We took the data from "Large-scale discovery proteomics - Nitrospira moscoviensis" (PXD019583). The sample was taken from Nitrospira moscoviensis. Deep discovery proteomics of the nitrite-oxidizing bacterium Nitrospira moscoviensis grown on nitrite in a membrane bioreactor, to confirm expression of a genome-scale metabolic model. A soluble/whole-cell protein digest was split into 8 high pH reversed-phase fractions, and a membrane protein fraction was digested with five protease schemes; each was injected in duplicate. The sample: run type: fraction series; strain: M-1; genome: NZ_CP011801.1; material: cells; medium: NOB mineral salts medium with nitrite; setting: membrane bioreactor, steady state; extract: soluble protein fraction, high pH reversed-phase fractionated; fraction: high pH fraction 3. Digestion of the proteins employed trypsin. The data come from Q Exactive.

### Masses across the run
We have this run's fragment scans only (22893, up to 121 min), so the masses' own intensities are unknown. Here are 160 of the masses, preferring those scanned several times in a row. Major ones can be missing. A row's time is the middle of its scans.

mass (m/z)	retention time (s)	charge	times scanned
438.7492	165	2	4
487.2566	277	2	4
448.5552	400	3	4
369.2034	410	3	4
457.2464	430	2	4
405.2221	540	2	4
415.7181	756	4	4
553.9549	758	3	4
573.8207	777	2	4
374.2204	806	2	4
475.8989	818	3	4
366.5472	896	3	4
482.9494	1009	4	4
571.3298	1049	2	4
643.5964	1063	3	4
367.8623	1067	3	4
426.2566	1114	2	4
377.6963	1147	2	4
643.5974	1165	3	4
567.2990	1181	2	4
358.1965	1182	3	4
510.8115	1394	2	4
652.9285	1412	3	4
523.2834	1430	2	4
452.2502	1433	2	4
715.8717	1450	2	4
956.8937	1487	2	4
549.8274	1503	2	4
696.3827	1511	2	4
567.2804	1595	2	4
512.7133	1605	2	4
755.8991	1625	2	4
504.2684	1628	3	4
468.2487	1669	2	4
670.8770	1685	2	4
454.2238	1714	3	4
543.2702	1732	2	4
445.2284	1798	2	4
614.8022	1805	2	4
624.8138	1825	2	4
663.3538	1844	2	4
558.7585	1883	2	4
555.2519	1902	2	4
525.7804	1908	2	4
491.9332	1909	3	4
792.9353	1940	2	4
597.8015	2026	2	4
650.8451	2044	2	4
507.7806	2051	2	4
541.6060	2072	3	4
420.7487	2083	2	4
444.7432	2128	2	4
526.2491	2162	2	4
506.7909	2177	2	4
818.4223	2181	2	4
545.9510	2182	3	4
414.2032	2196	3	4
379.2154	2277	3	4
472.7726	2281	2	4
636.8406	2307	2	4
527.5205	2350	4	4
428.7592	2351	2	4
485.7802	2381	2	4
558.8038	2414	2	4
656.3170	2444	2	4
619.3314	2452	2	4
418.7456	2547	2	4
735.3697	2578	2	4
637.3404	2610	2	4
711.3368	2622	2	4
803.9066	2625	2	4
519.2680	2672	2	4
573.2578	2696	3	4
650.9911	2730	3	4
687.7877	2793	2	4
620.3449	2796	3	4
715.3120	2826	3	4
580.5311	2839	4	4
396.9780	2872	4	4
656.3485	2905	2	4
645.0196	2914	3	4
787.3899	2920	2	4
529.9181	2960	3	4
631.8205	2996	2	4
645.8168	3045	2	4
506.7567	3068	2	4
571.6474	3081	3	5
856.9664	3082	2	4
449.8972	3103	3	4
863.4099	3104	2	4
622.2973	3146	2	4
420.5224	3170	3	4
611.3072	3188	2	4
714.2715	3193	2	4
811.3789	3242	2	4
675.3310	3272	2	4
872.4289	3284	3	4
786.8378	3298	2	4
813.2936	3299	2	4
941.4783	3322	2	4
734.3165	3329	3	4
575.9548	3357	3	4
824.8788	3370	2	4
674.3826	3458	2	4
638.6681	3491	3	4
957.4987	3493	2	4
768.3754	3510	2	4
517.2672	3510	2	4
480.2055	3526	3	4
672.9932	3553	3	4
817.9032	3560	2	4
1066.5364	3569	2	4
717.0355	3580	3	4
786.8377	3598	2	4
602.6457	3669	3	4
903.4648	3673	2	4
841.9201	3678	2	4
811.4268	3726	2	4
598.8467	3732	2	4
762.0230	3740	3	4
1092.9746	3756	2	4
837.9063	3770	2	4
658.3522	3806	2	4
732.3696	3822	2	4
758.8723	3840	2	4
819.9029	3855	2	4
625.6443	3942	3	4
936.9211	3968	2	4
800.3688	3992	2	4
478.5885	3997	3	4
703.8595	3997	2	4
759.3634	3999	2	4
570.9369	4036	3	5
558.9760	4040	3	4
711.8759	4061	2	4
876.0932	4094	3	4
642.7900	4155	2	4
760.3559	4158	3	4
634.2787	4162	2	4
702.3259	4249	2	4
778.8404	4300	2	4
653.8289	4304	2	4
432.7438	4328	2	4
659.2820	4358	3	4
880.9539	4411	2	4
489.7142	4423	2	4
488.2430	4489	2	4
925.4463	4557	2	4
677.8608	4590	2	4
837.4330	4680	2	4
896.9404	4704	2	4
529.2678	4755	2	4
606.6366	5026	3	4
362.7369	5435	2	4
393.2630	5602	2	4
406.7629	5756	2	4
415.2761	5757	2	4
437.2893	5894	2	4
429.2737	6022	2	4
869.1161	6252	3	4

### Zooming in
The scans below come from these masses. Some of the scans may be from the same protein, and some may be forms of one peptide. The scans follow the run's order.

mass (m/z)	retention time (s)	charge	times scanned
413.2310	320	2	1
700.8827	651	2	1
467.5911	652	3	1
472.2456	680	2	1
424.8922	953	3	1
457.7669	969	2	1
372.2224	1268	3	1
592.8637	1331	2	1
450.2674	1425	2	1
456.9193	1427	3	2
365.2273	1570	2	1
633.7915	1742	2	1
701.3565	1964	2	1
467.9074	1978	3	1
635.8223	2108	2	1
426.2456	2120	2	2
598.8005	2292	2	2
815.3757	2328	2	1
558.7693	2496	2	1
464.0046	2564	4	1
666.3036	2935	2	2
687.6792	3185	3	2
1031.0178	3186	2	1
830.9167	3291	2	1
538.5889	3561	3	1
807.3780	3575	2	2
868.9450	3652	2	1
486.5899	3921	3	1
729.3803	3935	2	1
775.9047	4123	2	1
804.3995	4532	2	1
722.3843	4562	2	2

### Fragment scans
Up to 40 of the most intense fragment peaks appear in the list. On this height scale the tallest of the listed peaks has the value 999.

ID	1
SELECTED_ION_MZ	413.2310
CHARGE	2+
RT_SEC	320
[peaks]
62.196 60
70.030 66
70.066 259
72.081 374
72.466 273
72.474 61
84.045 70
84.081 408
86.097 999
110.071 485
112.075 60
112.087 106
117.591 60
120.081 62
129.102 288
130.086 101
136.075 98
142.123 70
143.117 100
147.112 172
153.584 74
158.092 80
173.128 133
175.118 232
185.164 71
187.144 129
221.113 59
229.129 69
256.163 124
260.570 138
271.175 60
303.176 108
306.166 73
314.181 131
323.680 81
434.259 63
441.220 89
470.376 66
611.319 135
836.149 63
Possible sequences: not identified

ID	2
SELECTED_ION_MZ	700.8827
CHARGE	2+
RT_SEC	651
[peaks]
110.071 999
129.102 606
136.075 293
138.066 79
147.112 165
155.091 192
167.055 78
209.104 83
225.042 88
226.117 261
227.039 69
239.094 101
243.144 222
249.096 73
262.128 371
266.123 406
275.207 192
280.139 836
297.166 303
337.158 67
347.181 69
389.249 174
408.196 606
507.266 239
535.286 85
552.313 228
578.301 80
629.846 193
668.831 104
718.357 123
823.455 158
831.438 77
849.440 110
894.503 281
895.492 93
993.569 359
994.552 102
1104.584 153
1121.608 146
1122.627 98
Possible sequences:
1. AAHQVAGTLYNKK (confidence 99%)
Protein: D-3-phosphoglycerate dehydrogenase (serA, A0A0K2GHQ9)
Peak assignments: 147.112 -> y1 | 275.207 -> y2 | 389.249 -> y3 | 552.313 -> y4 | 894.503 -> y8 | 993.569 -> y9 | 629.846 -> y11++ | 280.139 -> b3 | 408.196 -> b4 | 507.266 -> b5 | 578.301 -> b6 | 129.102 -> y1-H2O | 535.286 -> y4-NH3 | 262.128 -> b3-H2O | 718.357 -> b8-H2O | 831.438 -> b9-H2O | 209.104 -> internal-AH | 243.144 -> internal-NK | 266.123 -> internal-HQ | 337.158 -> internal-AHQ | 110.071 -> imm. H | 136.075 -> imm. Y

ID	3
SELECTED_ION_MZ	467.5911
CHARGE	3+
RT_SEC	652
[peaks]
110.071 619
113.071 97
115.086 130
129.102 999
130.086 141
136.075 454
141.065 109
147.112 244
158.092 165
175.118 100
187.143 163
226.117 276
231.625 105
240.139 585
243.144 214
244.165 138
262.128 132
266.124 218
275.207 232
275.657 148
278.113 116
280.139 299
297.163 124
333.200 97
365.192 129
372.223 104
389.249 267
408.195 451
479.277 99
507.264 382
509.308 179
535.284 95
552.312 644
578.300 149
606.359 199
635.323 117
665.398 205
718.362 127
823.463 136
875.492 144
The same neutral mass as scan 2, at another charge and at about the same time. Shared peaks include that scan's b3, b4, b5, b6, y1, y2, y3 and y4.
Possible sequences:
1. AAHQVAGTLYNKK (confidence 99%)
Protein: D-3-phosphoglycerate dehydrogenase (serA, A0A0K2GHQ9)
Peak assignments: 147.112 -> y1 | 275.207 -> y2 | 389.249 -> y3 | 552.312 -> y4 | 665.398 -> y5 | 333.200 -> y5++ | 823.463 -> y7 | 280.139 -> b3 | 408.195 -> b4 | 507.264 -> b5 | 578.300 -> b6 | 635.323 -> b7 | 129.102 -> y1-H2O | 130.086 -> y1-NH3 | 372.223 -> y3-NH3 | 535.284 -> y4-NH3 | 262.128 -> b3-H2O | 718.362 -> b8-H2O | 115.086 -> a2 | 243.144 -> internal-NK | 266.124 -> internal-HQ | 278.113 -> internal-YN | 365.192 -> internal-HQV | 110.071 -> imm. H | 136.075 -> imm. Y

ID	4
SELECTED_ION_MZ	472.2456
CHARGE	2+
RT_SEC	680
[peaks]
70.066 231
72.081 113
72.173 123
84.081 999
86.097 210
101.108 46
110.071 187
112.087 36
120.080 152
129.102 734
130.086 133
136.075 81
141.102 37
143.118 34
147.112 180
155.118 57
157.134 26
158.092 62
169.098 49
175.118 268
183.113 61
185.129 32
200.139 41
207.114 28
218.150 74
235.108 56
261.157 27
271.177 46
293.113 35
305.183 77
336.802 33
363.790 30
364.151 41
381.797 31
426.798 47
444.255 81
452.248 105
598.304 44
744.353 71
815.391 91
Possible sequences:
1. KAYEFSAK (confidence 99%)
Protein: GTP pyrophosphokinase (relA, A0A0K2GGB9)
Peak assignments: 147.112 -> y1 | 218.150 -> y2 | 305.183 -> y3 | 452.248 -> y4 | 744.353 -> y6 | 815.391 -> y7 | 200.139 -> b2 | 129.102 -> y1-H2O | 130.086 -> y1-NH3 | 183.113 -> b2-NH3 | 101.108 -> a1 | 364.151 -> internal-AYE | 84.081 -> imm. K-NH3 | 120.080 -> imm. F | 136.075 -> imm. Y

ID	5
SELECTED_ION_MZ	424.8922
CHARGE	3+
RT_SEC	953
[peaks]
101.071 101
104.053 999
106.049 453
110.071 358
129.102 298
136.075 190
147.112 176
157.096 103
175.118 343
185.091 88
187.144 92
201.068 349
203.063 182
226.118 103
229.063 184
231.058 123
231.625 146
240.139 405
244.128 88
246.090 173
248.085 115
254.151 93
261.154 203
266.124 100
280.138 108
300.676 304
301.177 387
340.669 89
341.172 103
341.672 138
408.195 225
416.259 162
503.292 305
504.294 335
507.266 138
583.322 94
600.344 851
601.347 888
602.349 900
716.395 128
Against scan 2, this peptide measures about 128.10 Da lighter. The peaks in common include that scan's b3, b4, b5 and y1. Shifted by that mass: that scan's y3 to 261.154 (y2 here).
Possible sequences:
1. AAHQVAGTLYNK (confidence 90%)
Protein: D-3-phosphoglycerate dehydrogenase (serA, A0A0K2GHQ9)
Peak assignments: 147.112 -> y1 | 261.154 -> y2 | 280.138 -> b3 | 408.195 -> b4 | 507.266 -> b5 | 129.102 -> y1-H2O | 244.128 -> y2-NH3 | 101.071 -> imm. Q | 110.071 -> imm. H | 136.075 -> imm. Y

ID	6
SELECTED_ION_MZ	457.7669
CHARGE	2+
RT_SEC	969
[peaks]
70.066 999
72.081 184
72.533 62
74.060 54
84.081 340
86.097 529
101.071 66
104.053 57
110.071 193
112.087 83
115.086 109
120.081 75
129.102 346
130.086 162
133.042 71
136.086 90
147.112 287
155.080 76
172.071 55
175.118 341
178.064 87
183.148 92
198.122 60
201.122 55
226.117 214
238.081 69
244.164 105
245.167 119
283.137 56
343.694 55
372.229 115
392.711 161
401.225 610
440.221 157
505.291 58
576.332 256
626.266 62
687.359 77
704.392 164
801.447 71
Possible sequences:
1. IPQATASVK (confidence 99%)
Protein: D-3-phosphoglycerate dehydrogenase (serA, A0A0K2GHQ9)
Peak assignments: 147.112 -> y1 | 505.291 -> y5 | 576.332 -> y6 | 704.392 -> y7 | 801.447 -> y8 | 401.225 -> y8++ | 129.102 -> y1-H2O | 130.086 -> y1-NH3 | 687.359 -> y7-NH3 | 343.694 -> y7-H2O++ | 392.711 -> y8-NH3++ | 183.148 -> a2 | 198.122 -> internal-PQ-CO | 226.117 -> internal-PQ | 70.066 -> imm. P | 72.081 -> imm. V | 74.060 -> imm. T | 84.081 -> imm. K-NH3 | 86.097 -> imm. L/I | 101.071 -> imm. Q

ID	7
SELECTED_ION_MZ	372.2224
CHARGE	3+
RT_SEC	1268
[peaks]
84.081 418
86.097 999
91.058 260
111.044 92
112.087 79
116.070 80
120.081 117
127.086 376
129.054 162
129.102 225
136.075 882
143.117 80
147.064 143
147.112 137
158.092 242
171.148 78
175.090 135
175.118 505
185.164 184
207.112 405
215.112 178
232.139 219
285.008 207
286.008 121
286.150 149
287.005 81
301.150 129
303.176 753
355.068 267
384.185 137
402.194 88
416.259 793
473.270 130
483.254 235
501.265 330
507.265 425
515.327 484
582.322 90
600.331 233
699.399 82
Possible sequences:
1. KGDTVVVIAGR (confidence 99%)
Protein: Large ribosomal subunit protein uL24 (rplX, A0A0K2G9M7)
Peak assignments: 175.118 -> y1 | 232.139 -> y2 | 303.176 -> y3 | 416.259 -> y4 | 515.327 -> y5 | 301.150 -> b3 | 402.194 -> b4 | 501.265 -> b5 | 600.331 -> b6 | 699.399 -> b7 | 158.092 -> y1-NH3 | 215.112 -> y2-NH3 | 286.150 -> y3-NH3 | 384.185 -> b4-H2O | 483.254 -> b5-H2O | 582.322 -> b6-H2O | 473.270 -> a5 | 84.081 -> imm. K-NH3 | 86.097 -> imm. L/I | 112.087 -> imm. R-NH3

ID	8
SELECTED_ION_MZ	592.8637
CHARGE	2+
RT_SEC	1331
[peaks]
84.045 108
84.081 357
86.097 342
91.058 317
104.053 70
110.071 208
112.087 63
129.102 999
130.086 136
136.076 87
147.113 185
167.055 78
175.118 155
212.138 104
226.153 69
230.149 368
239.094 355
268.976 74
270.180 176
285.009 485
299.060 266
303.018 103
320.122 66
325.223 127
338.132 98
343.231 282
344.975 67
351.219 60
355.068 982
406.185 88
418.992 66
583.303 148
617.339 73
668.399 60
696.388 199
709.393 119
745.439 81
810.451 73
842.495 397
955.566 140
Possible sequences:
1. TKLPKDELLK (confidence 99%)
Protein: D-3-phosphoglycerate dehydrogenase (serA, A0A0K2GHQ9)
Peak assignments: 147.113 -> y1 | 617.339 -> y5 | 745.439 -> y6 | 842.495 -> y7 | 955.566 -> y8 | 230.149 -> b2 | 343.231 -> b3 | 129.102 -> y1-H2O | 130.086 -> y1-NH3 | 212.138 -> b2-H2O | 325.223 -> b3-H2O | 583.303 -> internal-PKDEL | 696.388 -> internal-PKDELL | 84.045 -> imm. E-H2O | 84.081 -> imm. K-NH3 | 86.097 -> imm. L/I

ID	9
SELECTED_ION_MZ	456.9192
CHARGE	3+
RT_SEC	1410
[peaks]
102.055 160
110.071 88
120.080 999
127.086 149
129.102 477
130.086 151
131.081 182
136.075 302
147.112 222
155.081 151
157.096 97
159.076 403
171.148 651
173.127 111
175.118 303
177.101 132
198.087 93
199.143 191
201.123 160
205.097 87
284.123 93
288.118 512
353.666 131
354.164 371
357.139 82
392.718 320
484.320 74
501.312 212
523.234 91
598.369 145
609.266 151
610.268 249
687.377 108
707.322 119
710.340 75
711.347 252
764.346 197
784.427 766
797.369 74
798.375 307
Possible sequences:
1. VVSAEVPGEPTKR (confidence 90%)
Protein: NADH-quinone oxidoreductase subunit I (nuoI, A0A0K2G8Q5)
Peak assignments: 175.118 -> y1 | 501.312 -> y4 | 687.377 -> y6 | 784.427 -> y7 | 392.718 -> y7++ | 199.143 -> b2 | 171.148 -> a2 | 284.123 -> internal-PGE | 288.118 -> internal-SAE | 102.055 -> imm. E

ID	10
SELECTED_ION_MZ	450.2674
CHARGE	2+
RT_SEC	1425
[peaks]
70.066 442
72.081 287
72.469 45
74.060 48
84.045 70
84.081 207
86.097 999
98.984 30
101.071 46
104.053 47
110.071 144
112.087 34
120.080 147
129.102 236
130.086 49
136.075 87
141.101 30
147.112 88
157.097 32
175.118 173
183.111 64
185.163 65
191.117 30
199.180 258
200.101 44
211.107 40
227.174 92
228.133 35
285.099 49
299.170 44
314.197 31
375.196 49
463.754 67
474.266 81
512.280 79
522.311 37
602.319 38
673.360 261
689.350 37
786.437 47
Possible sequences:
1. ILAQVAER (confidence 99%)
Protein: 3-oxoacyl-[acyl-carrier-protein] synthase 3 (fabH, A0A0K2G958)
Peak assignments: 175.118 -> y1 | 375.196 -> y3 | 474.266 -> y4 | 602.319 -> y5 | 673.360 -> y6 | 786.437 -> y7 | 227.174 -> b2 | 199.180 -> a2 | 200.101 -> internal-AQ | 228.133 -> internal-QV | 299.170 -> internal-AQV | 72.081 -> imm. V | 84.045 -> imm. E-H2O | 86.097 -> imm. L/I | 101.071 -> imm. Q | 112.087 -> imm. R-NH3

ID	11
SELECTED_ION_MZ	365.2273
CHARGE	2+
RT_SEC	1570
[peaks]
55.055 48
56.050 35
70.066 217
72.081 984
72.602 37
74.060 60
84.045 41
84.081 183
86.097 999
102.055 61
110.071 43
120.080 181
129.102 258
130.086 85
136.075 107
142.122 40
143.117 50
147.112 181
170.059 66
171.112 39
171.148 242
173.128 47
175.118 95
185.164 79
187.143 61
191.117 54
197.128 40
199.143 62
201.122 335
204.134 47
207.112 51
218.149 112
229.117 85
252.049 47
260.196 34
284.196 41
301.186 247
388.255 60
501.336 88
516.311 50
Possible sequences:
1. VELGLAK (confidence 95%)
Protein: SsrA-binding protein (smpB, A0A0K2G668)
Peak assignments: 147.112 -> y1 | 218.149 -> y2 | 388.255 -> y4 | 501.336 -> y5 | 229.117 -> b2 | 129.102 -> y1-H2O | 130.086 -> y1-NH3 | 201.122 -> a2 | 143.117 -> internal-LG-CO | 171.112 -> internal-LG | 284.196 -> internal-LGL | 72.081 -> imm. V | 84.045 -> imm. E-H2O | 84.081 -> imm. K-NH3 | 86.097 -> imm. L/I | 102.055 -> imm. E

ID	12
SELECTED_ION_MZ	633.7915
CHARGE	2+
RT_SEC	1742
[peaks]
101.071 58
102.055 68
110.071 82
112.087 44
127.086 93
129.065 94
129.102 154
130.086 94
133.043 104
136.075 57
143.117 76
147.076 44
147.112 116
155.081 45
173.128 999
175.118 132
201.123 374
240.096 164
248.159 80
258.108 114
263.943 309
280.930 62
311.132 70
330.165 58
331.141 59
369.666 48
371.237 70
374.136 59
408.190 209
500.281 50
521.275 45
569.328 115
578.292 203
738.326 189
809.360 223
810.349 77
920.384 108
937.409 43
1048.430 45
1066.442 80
Possible sequences:
1. SLEQAC[Carbamidomethyl]GLC[Carbamidomethyl]TK (confidence 99%)
Protein: Sigma subunit DNA-directed RNA polymerase (NITMOv2_1927, A0A0K2GBK0)
Peak assignments: 147.112 -> y1 | 248.159 -> y2 | 408.190 -> y3 | 521.275 -> y4 | 578.292 -> y5 | 738.326 -> y6 | 369.666 -> y6++ | 809.360 -> y7 | 201.123 -> b2 | 330.165 -> b3 | 129.102 -> y1-H2O | 130.086 -> y1-NH3 | 173.128 -> a2 | 240.096 -> internal-EQ-H2O | 258.108 -> internal-EQ | 331.141 -> internal-C[Carbamidomethyl]GL | 101.071 -> imm. Q | 102.055 -> imm. E | 133.043 -> imm. C(cam)

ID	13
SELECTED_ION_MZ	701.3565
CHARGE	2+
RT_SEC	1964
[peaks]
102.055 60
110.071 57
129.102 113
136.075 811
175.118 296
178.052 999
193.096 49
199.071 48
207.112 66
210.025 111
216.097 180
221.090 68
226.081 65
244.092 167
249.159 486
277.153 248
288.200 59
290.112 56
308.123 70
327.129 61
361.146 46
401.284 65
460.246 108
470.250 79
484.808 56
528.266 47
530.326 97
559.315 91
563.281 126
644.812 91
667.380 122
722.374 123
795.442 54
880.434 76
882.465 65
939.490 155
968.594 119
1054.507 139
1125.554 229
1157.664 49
Possible sequences:
1. LYADGSQHELIR (confidence 99%)
Protein: 3-oxoacyl-[acyl-carrier-protein] synthase 3 (fabH, A0A0K2G958)
Peak assignments: 175.118 -> y1 | 288.200 -> y2 | 401.284 -> y3 | 530.326 -> y4 | 667.380 -> y5 | 795.442 -> y6 | 882.465 -> y7 | 939.490 -> y8 | 470.250 -> y8++ | 1054.507 -> y9 | 1125.554 -> y10 | 563.281 -> y10++ | 644.812 -> y11++ | 277.153 -> b2 | 249.159 -> a2 | 216.097 -> internal-SQ | 244.092 -> internal-ADG | 102.055 -> imm. E | 110.071 -> imm. H | 136.075 -> imm. Y

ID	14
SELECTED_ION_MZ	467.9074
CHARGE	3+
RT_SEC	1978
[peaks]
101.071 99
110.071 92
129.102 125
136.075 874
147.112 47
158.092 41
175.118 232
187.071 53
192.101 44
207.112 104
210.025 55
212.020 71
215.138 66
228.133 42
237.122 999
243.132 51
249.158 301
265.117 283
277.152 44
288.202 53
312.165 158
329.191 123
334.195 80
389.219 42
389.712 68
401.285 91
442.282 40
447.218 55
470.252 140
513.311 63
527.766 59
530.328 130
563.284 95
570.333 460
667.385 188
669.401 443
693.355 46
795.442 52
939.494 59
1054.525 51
Same neutral mass as scan 13, in a different charge state and at about the same time. The peaks in common include scan 13's y3, y4, y5, y6, y8, y8++, y9 and y10++.
Possible sequences:
1. LYADGSQHELIR (confidence 99%)
Protein: 3-oxoacyl-[acyl-carrier-protein] synthase 3 (fabH, A0A0K2G958)
Peak assignments: 175.118 -> y1 | 288.202 -> y2 | 401.285 -> y3 | 530.328 -> y4 | 667.385 -> y5 | 334.195 -> y5++ | 795.442 -> y6 | 939.494 -> y8 | 470.252 -> y8++ | 1054.525 -> y9 | 527.766 -> y9++ | 563.284 -> y10++ | 277.152 -> b2 | 158.092 -> y1-NH3 | 389.219 -> y6-H2O++ | 389.712 -> y6-NH3++ | 249.158 -> a2 | 187.071 -> internal-AD | 215.138 -> internal-EL-CO | 243.132 -> internal-EL | 101.071 -> imm. Q | 110.071 -> imm. H | 136.075 -> imm. Y
Probably co-isolated: TYVGALPGR (2+), giving 265.117 -> b2 | 329.191 -> y3 | 513.311 -> y5 | 570.333 -> y6 | 669.401 -> y7

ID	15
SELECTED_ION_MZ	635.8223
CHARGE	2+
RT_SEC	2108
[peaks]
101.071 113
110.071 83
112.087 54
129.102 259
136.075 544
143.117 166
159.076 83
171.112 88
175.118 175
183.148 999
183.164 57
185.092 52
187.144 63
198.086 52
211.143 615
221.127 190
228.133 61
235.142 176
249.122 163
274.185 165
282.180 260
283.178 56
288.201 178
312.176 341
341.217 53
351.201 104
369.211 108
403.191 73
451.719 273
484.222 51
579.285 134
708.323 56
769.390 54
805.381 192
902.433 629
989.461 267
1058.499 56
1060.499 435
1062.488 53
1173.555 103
Possible sequences:
1. PLASPPESGPYR (confidence 99%)
Protein: Uncharacterized protein (NITMOv2_0187, A0A0K2G7N8)
Peak assignments: 175.118 -> y1 | 579.285 -> y5 | 708.323 -> y6 | 805.381 -> y7 | 403.191 -> y7++ | 902.433 -> y8 | 451.719 -> y8++ | 989.461 -> y9 | 1060.499 -> y10 | 211.143 -> b2 | 282.180 -> b3 | 369.211 -> b4 | 351.201 -> b4-H2O | 183.148 -> a2 | 341.217 -> a4 | 159.076 -> internal-AS | 185.092 -> internal-SP | 112.087 -> imm. R-NH3 | 136.075 -> imm. Y

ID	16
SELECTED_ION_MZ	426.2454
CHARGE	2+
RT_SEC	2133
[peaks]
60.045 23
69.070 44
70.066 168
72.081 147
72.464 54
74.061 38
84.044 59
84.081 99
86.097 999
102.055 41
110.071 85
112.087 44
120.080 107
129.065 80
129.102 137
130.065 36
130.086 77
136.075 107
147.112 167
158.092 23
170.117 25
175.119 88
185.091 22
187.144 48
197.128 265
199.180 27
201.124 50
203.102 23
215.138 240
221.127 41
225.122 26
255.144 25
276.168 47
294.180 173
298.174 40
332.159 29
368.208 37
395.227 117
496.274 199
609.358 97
Possible sequences:
1. EIITTFK (confidence 99%)
Protein: ATP synthase subunit alpha (atpA, A0A0K2G725)
Peak assignments: 147.112 -> y1 | 294.180 -> y2 | 395.227 -> y3 | 496.274 -> y4 | 609.358 -> y5 | 129.102 -> y1-H2O | 130.086 -> y1-NH3 | 276.168 -> y2-H2O | 225.122 -> b2-H2O | 102.055 -> a1 | 215.138 -> a2 | 185.091 -> internal-TT-H2O | 203.102 -> internal-TT | 74.061 -> imm. T | 84.044 -> imm. E-H2O | 84.081 -> imm. K-NH3 | 86.097 -> imm. L/I | 120.080 -> imm. F

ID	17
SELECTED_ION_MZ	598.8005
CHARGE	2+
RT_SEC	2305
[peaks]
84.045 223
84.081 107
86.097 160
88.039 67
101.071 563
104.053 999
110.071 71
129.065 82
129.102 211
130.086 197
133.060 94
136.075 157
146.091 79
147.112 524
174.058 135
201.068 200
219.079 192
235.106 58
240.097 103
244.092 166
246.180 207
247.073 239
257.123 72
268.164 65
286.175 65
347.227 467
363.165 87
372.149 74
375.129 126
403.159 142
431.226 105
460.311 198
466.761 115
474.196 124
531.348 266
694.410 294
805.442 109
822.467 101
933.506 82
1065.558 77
Possible sequences:
1. MDQQYAITVK (confidence 99%)
Protein: Uncharacterized protein (NITMOv2_0386, A0A0K2G894)
Peak assignments: 147.112 -> y1 | 246.180 -> y2 | 347.227 -> y3 | 460.311 -> y4 | 531.348 -> y5 | 694.410 -> y6 | 822.467 -> y7 | 1065.558 -> y9 | 247.073 -> b2 | 375.129 -> b3 | 129.102 -> y1-H2O | 130.086 -> y1-NH3 | 805.442 -> y7-NH3 | 933.506 -> y8-NH3 | 466.761 -> y8-H2O++ | 219.079 -> a2 | 235.106 -> internal-YA | 244.092 -> internal-DQ | 257.123 -> internal-QQ | 268.164 -> internal-AIT-H2O | 286.175 -> internal-AIT | 363.165 -> internal-QYA | 372.149 -> internal-DQQ | 84.045 -> imm. Q-NH3 | 84.081 -> imm. K-NH3 | 86.097 -> imm. L/I | 88.039 -> imm. D | 101.071 -> imm. Q | 104.053 -> imm. M | 136.075 -> imm. Y

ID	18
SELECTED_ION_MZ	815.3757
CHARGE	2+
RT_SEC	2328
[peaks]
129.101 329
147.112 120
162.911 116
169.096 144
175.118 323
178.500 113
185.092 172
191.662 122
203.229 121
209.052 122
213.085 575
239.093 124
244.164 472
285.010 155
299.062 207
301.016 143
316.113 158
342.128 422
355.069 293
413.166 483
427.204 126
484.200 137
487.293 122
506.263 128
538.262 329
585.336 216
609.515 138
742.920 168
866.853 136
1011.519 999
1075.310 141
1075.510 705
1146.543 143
Possible sequences:
1. AAPDEAPSDM[Oxidation]AAAAGLR (confidence 90%)
Protein: 3-oxoacyl-[acyl-carrier-protein] synthase 3 (fabH, A0A0K2G958)
Peak assignments: 175.118 -> y1 | 487.293 -> y5 | 1075.510 -> y11 | 538.262 -> y11++ | 1146.543 -> y12 | 484.200 -> b5 | 1011.519 -> y11-CH4SO | 506.263 -> y11-CH4SO++ | 316.113 -> internal-DEA | 342.128 -> internal-PDE | 413.166 -> internal-APDE

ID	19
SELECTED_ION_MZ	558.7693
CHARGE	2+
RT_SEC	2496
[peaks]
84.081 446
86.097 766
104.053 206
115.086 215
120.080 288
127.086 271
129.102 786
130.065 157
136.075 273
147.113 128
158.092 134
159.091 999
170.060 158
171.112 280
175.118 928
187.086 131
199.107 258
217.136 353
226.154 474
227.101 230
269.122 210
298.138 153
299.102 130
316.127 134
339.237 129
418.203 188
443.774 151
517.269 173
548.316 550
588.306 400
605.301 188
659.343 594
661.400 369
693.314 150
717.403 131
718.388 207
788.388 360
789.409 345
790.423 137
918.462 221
Possible sequences:
1. AAWEAAVAGDR (confidence 90%)
Protein: Uncharacterized protein (NITMOv2_2444, A0A0K2GE28)
Peak assignments: 175.118 -> y1 | 418.203 -> y4 | 517.269 -> y5 | 588.306 -> y6 | 659.343 -> y7 | 788.388 -> y8 | 158.092 -> y1-NH3 | 115.086 -> a2 | 159.091 -> imm. W

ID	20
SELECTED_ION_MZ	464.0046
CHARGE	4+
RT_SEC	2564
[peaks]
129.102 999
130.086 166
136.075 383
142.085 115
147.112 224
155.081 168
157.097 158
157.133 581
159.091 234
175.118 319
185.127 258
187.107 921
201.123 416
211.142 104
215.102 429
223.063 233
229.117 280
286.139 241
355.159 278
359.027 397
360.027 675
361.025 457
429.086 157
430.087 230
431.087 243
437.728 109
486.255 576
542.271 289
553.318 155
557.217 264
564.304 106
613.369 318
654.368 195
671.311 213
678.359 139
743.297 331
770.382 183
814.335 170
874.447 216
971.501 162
Possible sequences:
1. VEGVILDSHETVGELKK (confidence 90%)
Protein: Putative Peptidase S49, signal peptide peptidase SppA (NITMOv2_0360, A0A0K2G741)
Peak assignments: 147.112 -> y1 | 564.304 -> y10++ | 678.359 -> y12++ | 229.117 -> b2 | 286.139 -> b3 | 129.102 -> y1-H2O | 130.086 -> y1-NH3 | 201.123 -> a2
Probably co-isolated: DVAMPGYTHLQR (3+), giving 175.118 -> y1 | 215.102 -> b2 | 553.318 -> y4 | 654.368 -> y5 | 874.447 -> y7 | 971.501 -> y8

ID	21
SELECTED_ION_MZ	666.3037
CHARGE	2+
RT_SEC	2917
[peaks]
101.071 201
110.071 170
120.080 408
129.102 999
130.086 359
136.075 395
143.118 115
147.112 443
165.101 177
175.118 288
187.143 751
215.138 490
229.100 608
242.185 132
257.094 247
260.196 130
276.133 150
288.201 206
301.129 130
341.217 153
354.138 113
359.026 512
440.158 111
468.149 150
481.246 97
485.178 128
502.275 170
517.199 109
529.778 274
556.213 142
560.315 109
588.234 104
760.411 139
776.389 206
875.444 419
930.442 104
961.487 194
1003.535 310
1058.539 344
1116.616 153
Possible sequences:
1. C[Pyro-carbamidomethyl]LNNASEHYIK (confidence 75%)
2. none of these (confidence 25%)
Protein: Uncharacterized protein (NITMOv2_2444, A0A0K2GE28), if the peptide is right
Peak assignments: 147.112 -> y1 | 260.196 -> y2 | 560.315 -> y4 | 776.389 -> y6 | 257.094 -> b2 | 485.178 -> b4 | 556.213 -> b5 | 129.102 -> y1-H2O | 130.086 -> y1-NH3 | 242.185 -> y2-H2O | 468.149 -> b4-NH3 | 229.100 -> a2 | 354.138 -> internal-SEH | 517.199 -> internal-SEHY | 110.071 -> imm. H | 136.075 -> imm. Y

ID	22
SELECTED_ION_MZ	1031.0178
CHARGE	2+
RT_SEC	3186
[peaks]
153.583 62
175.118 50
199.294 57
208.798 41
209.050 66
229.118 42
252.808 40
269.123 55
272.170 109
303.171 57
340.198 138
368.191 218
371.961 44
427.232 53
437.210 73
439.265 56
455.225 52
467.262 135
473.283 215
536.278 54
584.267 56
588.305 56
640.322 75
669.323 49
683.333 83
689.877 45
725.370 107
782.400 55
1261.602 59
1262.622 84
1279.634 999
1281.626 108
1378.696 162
Possible sequences:
1. IDSPGGGVVPSQEIHDAVQR (confidence 90%)
Protein: Putative Peptidase S49, signal peptide peptidase SppA (NITMOv2_0360, A0A0K2G741)
Peak assignments: 175.118 -> y1 | 473.283 -> y4 | 588.305 -> y5 | 725.370 -> y6 | 1279.634 -> y11 | 640.322 -> y11++ | 1378.696 -> y12 | 229.118 -> b2 | 584.267 -> b7 | 683.333 -> b8 | 782.400 -> b9 | 1262.622 -> y11-NH3 | 269.123 -> internal-PGGG | 368.191 -> internal-PGGGV | 437.210 -> internal-IHDA | 467.262 -> internal-PGGGVV

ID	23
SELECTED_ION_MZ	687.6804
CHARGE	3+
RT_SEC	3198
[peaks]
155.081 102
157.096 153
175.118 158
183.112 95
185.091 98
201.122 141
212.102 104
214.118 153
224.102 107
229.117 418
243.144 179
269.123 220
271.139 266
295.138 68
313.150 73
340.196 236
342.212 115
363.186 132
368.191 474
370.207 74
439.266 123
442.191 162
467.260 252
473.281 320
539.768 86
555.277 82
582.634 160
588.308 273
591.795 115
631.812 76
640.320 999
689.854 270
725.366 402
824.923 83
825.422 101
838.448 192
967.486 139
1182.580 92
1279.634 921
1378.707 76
Same neutral mass as scan 22, at another charge and at about the same time. Recurring here: that scan's b2, y1, y4, y5, y6, y11, y11++ and y12.
Possible sequences:
1. IDSPGGGVVPSQEIHDAVQR (confidence 99%)
Protein: Putative Peptidase S49, signal peptide peptidase SppA (NITMOv2_0360, A0A0K2G741)
Peak assignments: 175.118 -> y1 | 473.281 -> y4 | 588.308 -> y5 | 725.366 -> y6 | 363.186 -> y6++ | 838.448 -> y7 | 967.486 -> y8 | 1182.580 -> y10 | 591.795 -> y10++ | 1279.634 -> y11 | 640.320 -> y11++ | 1378.707 -> y12 | 689.854 -> y12++ | 824.923 -> y16++ | 582.634 -> y17+++ | 229.117 -> b2 | 539.768 -> y9-NH3++ | 631.812 -> y11-NH3++ | 201.122 -> a2 | 155.081 -> internal-PG | 157.096 -> internal-GV | 185.091 -> internal-SP | 212.102 -> internal-PGG | 214.118 -> internal-GGV | 269.123 -> internal-PGGG | 271.139 -> internal-GGGV | 295.138 -> internal-PSQ-H2O | 313.150 -> internal-PSQ | 368.191 -> internal-PGGGV | 442.191 -> internal-PSQE | 467.260 -> internal-PGGGVV | 555.277 -> internal-PSQEI | 825.422 -> y16++ iso1

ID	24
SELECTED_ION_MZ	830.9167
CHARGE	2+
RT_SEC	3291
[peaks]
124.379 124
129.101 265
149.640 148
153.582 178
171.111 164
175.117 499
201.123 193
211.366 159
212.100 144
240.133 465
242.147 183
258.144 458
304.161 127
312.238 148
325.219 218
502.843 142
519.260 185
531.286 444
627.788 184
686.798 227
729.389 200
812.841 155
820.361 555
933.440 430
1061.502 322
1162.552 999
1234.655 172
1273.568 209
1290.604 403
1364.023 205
Possible sequences:
1. LGSLQTQLC[Carbamidomethyl]EGGIER (confidence 99%)
Protein: D-3-phosphoglycerate dehydrogenase (serA, A0A0K2GHQ9)
Peak assignments: 175.117 -> y1 | 304.161 -> y2 | 531.286 -> y5 | 820.361 -> y7 | 933.440 -> y8 | 1061.502 -> y9 | 1162.552 -> y10 | 1290.604 -> y11 | 171.111 -> b2 | 258.144 -> b3 | 1273.568 -> y11-NH3 | 240.133 -> b3-H2O | 201.123 -> internal-SL | 242.147 -> internal-LQ

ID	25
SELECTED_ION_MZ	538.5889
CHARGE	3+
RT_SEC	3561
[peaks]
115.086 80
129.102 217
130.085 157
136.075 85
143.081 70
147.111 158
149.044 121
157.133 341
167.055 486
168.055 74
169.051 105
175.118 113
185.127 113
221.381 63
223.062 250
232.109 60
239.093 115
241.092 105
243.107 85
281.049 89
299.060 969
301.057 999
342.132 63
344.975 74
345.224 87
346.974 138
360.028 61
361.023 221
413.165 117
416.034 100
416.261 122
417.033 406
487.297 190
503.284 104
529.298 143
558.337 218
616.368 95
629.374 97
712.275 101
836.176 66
Possible sequences:
1. AAPDEAPSDMAAAAGLR (confidence 90%)
Protein: 3-oxoacyl-[acyl-carrier-protein] synthase 3 (fabH, A0A0K2G958)
Peak assignments: 175.118 -> y1 | 345.224 -> y3 | 416.261 -> y4 | 487.297 -> y5 | 558.337 -> y6 | 629.374 -> y7 | 143.081 -> b2 | 115.086 -> a2

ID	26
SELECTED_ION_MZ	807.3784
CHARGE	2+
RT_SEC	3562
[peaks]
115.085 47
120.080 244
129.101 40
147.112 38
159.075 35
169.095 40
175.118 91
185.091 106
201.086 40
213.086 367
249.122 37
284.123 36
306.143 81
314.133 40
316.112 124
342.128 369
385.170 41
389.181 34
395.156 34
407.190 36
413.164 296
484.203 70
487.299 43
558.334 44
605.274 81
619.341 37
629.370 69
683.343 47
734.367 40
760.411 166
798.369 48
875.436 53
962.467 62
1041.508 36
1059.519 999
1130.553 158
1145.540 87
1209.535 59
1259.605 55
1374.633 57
The same neutral mass as scan 25, in a different charge state and at about the same time. The peaks in common include that scan's y1, y5, y6 and y7.
Possible sequences:
1. AAPDEAPSDMAAAAGLR (confidence 99%)
Protein: 3-oxoacyl-[acyl-carrier-protein] synthase 3 (fabH, A0A0K2G958)
Peak assignments: 175.118 -> y1 | 487.299 -> y5 | 558.334 -> y6 | 629.370 -> y7 | 760.411 -> y8 | 875.436 -> y9 | 962.467 -> y10 | 1059.519 -> y11 | 1130.553 -> y12 | 1259.605 -> y13 | 1374.633 -> y14 | 484.203 -> b5 | 1041.508 -> y11-H2O | 115.085 -> a2 | 798.369 -> p-H2O++ | 169.095 -> internal-AP | 185.091 -> internal-PS | 201.086 -> internal-EA | 213.086 -> internal-PD | 284.123 -> internal-APD | 316.112 -> internal-DEA | 342.128 -> internal-PDE | 385.170 -> internal-EAPS | 413.164 -> internal-APDE

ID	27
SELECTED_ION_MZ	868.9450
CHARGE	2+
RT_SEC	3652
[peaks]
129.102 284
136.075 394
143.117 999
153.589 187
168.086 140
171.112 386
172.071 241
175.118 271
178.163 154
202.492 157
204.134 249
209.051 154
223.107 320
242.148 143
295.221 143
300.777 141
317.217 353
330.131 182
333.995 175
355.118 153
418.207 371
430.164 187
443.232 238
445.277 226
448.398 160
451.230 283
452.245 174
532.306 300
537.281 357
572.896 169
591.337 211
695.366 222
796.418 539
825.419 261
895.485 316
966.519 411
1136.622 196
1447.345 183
Possible sequences:
1. AVGNEEGLAVTYSQLGK picked at isotope +1 (confidence 99%)
Protein: Uncharacterized protein (NITMOv2_2444, A0A0K2GE28)
Peak assignments: 204.134 -> y2 | 317.217 -> y3 | 445.277 -> y4 | 532.306 -> y5 | 695.366 -> y6 | 796.418 -> y7 | 895.485 -> y8 | 966.519 -> y9 | 1136.622 -> y11 | 171.112 -> b2 | 129.102 -> y1-H2O | 143.117 -> a2 | 172.071 -> internal-GN | 242.148 -> internal-QL | 136.075 -> imm. Y

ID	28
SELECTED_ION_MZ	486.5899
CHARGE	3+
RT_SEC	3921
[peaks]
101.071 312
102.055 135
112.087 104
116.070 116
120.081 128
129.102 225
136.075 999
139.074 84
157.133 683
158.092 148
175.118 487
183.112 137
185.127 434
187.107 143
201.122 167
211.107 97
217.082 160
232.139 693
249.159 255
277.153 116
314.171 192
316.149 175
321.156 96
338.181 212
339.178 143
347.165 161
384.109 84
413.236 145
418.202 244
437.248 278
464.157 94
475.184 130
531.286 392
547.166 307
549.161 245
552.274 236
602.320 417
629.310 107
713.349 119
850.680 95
Possible sequences:
1. ALEVTDVQALADGR (confidence 99%)
Protein: Putative Peptidase S49, signal peptide peptidase SppA (NITMOv2_0360, A0A0K2G741)
Peak assignments: 175.118 -> y1 | 232.139 -> y2 | 347.165 -> y3 | 418.202 -> y4 | 531.286 -> y5 | 602.320 -> y6 | 185.127 -> b2 | 314.171 -> b3 | 413.236 -> b4 | 629.310 -> b6 | 158.092 -> y1-NH3 | 713.349 -> y7-NH3 | 157.133 -> a2 | 183.112 -> internal-VT-H2O | 201.122 -> internal-VT | 217.082 -> internal-TD | 316.149 -> internal-VTD | 101.071 -> imm. Q | 102.055 -> imm. E | 112.087 -> imm. R-NH3

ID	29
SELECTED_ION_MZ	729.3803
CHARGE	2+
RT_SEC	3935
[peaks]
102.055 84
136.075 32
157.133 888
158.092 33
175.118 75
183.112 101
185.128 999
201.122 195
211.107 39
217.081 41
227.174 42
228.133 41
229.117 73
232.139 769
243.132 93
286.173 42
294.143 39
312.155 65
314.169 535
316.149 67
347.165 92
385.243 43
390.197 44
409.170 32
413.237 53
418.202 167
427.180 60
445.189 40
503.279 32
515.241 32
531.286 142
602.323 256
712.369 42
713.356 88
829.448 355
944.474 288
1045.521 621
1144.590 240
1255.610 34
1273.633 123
The same neutral mass as scan 28, in a different charge state and at about the same time. Recurring here: scan 28's b3, b4, y1, y2, y3, y4, y5 and y6.
Possible sequences:
1. ALEVTDVQALADGR (confidence 99%)
Protein: Putative Peptidase S49, signal peptide peptidase SppA (NITMOv2_0360, A0A0K2G741)
Peak assignments: 175.118 -> y1 | 232.139 -> y2 | 347.165 -> y3 | 418.202 -> y4 | 531.286 -> y5 | 602.323 -> y6 | 829.448 -> y8 | 944.474 -> y9 | 1045.521 -> y10 | 1144.590 -> y11 | 1273.633 -> y12 | 185.128 -> b2 | 314.169 -> b3 | 413.237 -> b4 | 158.092 -> y1-NH3 | 712.369 -> y7-H2O | 713.356 -> y7-NH3 | 1255.610 -> y12-H2O | 157.133 -> a2 | 286.173 -> a3 | 385.243 -> a4 | 183.112 -> internal-VT-H2O | 201.122 -> internal-VT | 211.107 -> internal-EV-H2O | 217.081 -> internal-TD | 228.133 -> internal-VQ | 229.117 -> internal-EV | 243.132 -> internal-LE | 316.149 -> internal-VTD | 445.189 -> internal-EVTD | 102.055 -> imm. E

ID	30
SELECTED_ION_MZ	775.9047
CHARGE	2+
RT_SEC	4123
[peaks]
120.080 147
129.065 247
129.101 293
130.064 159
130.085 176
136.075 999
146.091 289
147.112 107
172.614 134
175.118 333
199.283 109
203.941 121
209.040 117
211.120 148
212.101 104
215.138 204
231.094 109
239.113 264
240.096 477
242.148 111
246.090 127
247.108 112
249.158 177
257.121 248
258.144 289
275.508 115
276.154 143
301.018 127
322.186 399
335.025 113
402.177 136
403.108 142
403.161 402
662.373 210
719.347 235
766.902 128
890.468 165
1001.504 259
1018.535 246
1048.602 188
Possible sequences:
1. QQYIQEVSSLVEK (confidence 99%)
Protein: GTP pyrophosphokinase (relA, A0A0K2GGB9)
Peak assignments: 147.112 -> y1 | 276.154 -> y2 | 662.373 -> y6 | 890.468 -> y8 | 1018.535 -> y9 | 257.121 -> b2 | 129.101 -> y1-H2O | 130.085 -> y1-NH3 | 258.144 -> y2-H2O | 1001.504 -> y9-NH3 | 239.113 -> b2-H2O | 240.096 -> b2-NH3 | 402.177 -> b3-H2O | 403.161 -> b3-NH3 | 766.902 -> p-H2O++ | 242.148 -> internal-IQ | 136.075 -> imm. Y

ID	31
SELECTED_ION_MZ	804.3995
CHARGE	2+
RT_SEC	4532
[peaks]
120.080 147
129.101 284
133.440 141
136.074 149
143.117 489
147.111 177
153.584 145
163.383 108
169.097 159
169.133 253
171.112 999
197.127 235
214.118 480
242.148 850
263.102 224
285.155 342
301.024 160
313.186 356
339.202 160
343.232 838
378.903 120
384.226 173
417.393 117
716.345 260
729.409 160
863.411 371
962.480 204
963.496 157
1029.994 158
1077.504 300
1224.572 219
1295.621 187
Possible sequences:
1. VAAAAFDVFDEEPVK (confidence 99%)
Protein: D-3-phosphoglycerate dehydrogenase (serA, A0A0K2GHQ9)
Peak assignments: 147.111 -> y1 | 343.232 -> y3 | 716.345 -> y6 | 863.411 -> y7 | 962.480 -> y8 | 1077.504 -> y9 | 1224.572 -> y10 | 1295.621 -> y11 | 171.112 -> b2 | 242.148 -> b3 | 313.186 -> b4 | 384.226 -> b5 | 129.101 -> y1-H2O | 143.117 -> a2 | 169.133 -> internal-PV-CO | 197.127 -> internal-PV | 214.118 -> internal-AAA | 263.102 -> internal-FD | 285.155 -> internal-AAAA | 120.080 -> imm. F

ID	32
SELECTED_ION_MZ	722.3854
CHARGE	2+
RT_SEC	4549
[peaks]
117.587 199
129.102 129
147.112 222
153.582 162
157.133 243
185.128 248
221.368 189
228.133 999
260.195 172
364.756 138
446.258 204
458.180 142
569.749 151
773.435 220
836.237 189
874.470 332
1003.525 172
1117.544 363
Possible sequences:
1. GGIVNETDLVDALK (confidence 90%)
Protein: D-3-phosphoglycerate dehydrogenase (serA, A0A0K2GHQ9)
Peak assignments: 147.112 -> y1 | 260.195 -> y2 | 446.258 -> y4 | 773.435 -> y7 | 1003.525 -> y9 | 228.133 -> b3 | 129.102 -> y1-H2O | 157.133 -> internal-AL-CO | 185.128 -> internal-AL

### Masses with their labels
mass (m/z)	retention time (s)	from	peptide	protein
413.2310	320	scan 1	unknown	-
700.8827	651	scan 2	AAHQVAGTLYNKK	serA
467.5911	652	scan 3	AAHQVAGTLYNKK	serA
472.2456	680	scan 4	KAYEFSAK	relA
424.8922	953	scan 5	AAHQVAGTLYNK	serA
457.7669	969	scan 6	IPQATASVK	serA
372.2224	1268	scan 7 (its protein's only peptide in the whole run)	KGDTVVVIAGR	rplX (rests on one peptide)
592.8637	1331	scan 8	TKLPKDELLK	serA
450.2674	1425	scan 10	ILAQVAER	fabH
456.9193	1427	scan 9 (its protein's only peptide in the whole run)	VVSAEVPGEPTKR	nuoI (rests on one peptide)
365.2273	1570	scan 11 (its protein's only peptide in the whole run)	VELGLAK	smpB (rests on one peptide)
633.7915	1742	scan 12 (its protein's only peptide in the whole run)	SLEQAC[Carbamidomethyl]GLC[Carbamidomethyl]TK	Sigma subunit DNA-directed RNA polymerase (A0A0K2GBK0) (rests on one peptide)
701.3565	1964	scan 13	LYADGSQHELIR	fabH
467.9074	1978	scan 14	LYADGSQHELIR	fabH
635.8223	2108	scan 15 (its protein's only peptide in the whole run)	PLASPPESGPYR	Uncharacterized protein (A0A0K2G7N8) (rests on one peptide)
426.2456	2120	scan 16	EIITTFK	atpA
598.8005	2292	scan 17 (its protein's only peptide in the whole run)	MDQQYAITVK	Uncharacterized protein (A0A0K2G894) (rests on one peptide)
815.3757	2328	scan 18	AAPDEAPSDM[Oxidation]AAAAGLR	fabH
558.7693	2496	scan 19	AAWEAAVAGDR	Uncharacterized protein (A0A0K2GE28)
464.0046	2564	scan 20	VEGVILDSHETVGELKK	Putative Peptidase S49, signal peptide peptidase SppA (A0A0K2G741)
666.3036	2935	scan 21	C[Pyro-carbamidomethyl]LNNASEHYIK (uncertain)	Uncharacterized protein (A0A0K2GE28), if the peptide is right
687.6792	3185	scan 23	IDSPGGGVVPSQEIHDAVQR	Putative Peptidase S49, signal peptide peptidase SppA (A0A0K2G741)
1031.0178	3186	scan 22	IDSPGGGVVPSQEIHDAVQR	Putative Peptidase S49, signal peptide peptidase SppA (A0A0K2G741)
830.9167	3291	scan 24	LGSLQTQLC[Carbamidomethyl]EGGIER	serA
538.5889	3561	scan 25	AAPDEAPSDMAAAAGLR	fabH
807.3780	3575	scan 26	AAPDEAPSDMAAAAGLR	fabH
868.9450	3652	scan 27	AVGNEEGLAVTYSQLGK picked at isotope +1	Uncharacterized protein (A0A0K2GE28)
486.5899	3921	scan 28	ALEVTDVQALADGR	Putative Peptidase S49, signal peptide peptidase SppA (A0A0K2G741)
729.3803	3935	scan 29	ALEVTDVQALADGR	Putative Peptidase S49, signal peptide peptidase SppA (A0A0K2G741)
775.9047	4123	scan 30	QQYIQEVSSLVEK	relA
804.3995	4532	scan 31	VAAAAFDVFDEEPVK	serA
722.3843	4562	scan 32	GGIVNETDLVDALK	serA

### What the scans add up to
- Scans 2, 3, 5, 6, 8, 24, 31 and 32: 7 peptides of D-3-phosphoglycerate dehydrogenase (serA, A0A0K2GHQ9). These scans cover residues 32-41, 119-127, 235-248, 252-266, 338-352 and 426-438 of its 531 residues.
- Scans 4 and 30: 2 peptides of GTP pyrophosphokinase (relA, A0A0K2GGB9). These scans cover residues 30-37 and 215-227 of its 726 residues.
- Scans 10, 13, 14, 18, 25 and 26: 3 peptides of 3-oxoacyl-[acyl-carrier-protein] synthase 3 (fabH, A0A0K2G958). These scans cover residues 46-62, 185-196 and 263-270 of its 330 residues.
- Scans 19 and 27: 2 peptides of Uncharacterized protein (NITMOv2_2444, A0A0K2GE28). These scans cover residues 23-33 and 154-170 of its 254 residues. Scan 21 may belong here too.
- Scans 20, 22, 23, 28 and 29: 3 peptides of Putative Peptidase S49, signal peptide peptidase SppA (NITMOv2_0360, A0A0K2G741). These scans cover residues 54-70, 84-103 and 211-224 of its 300 residues.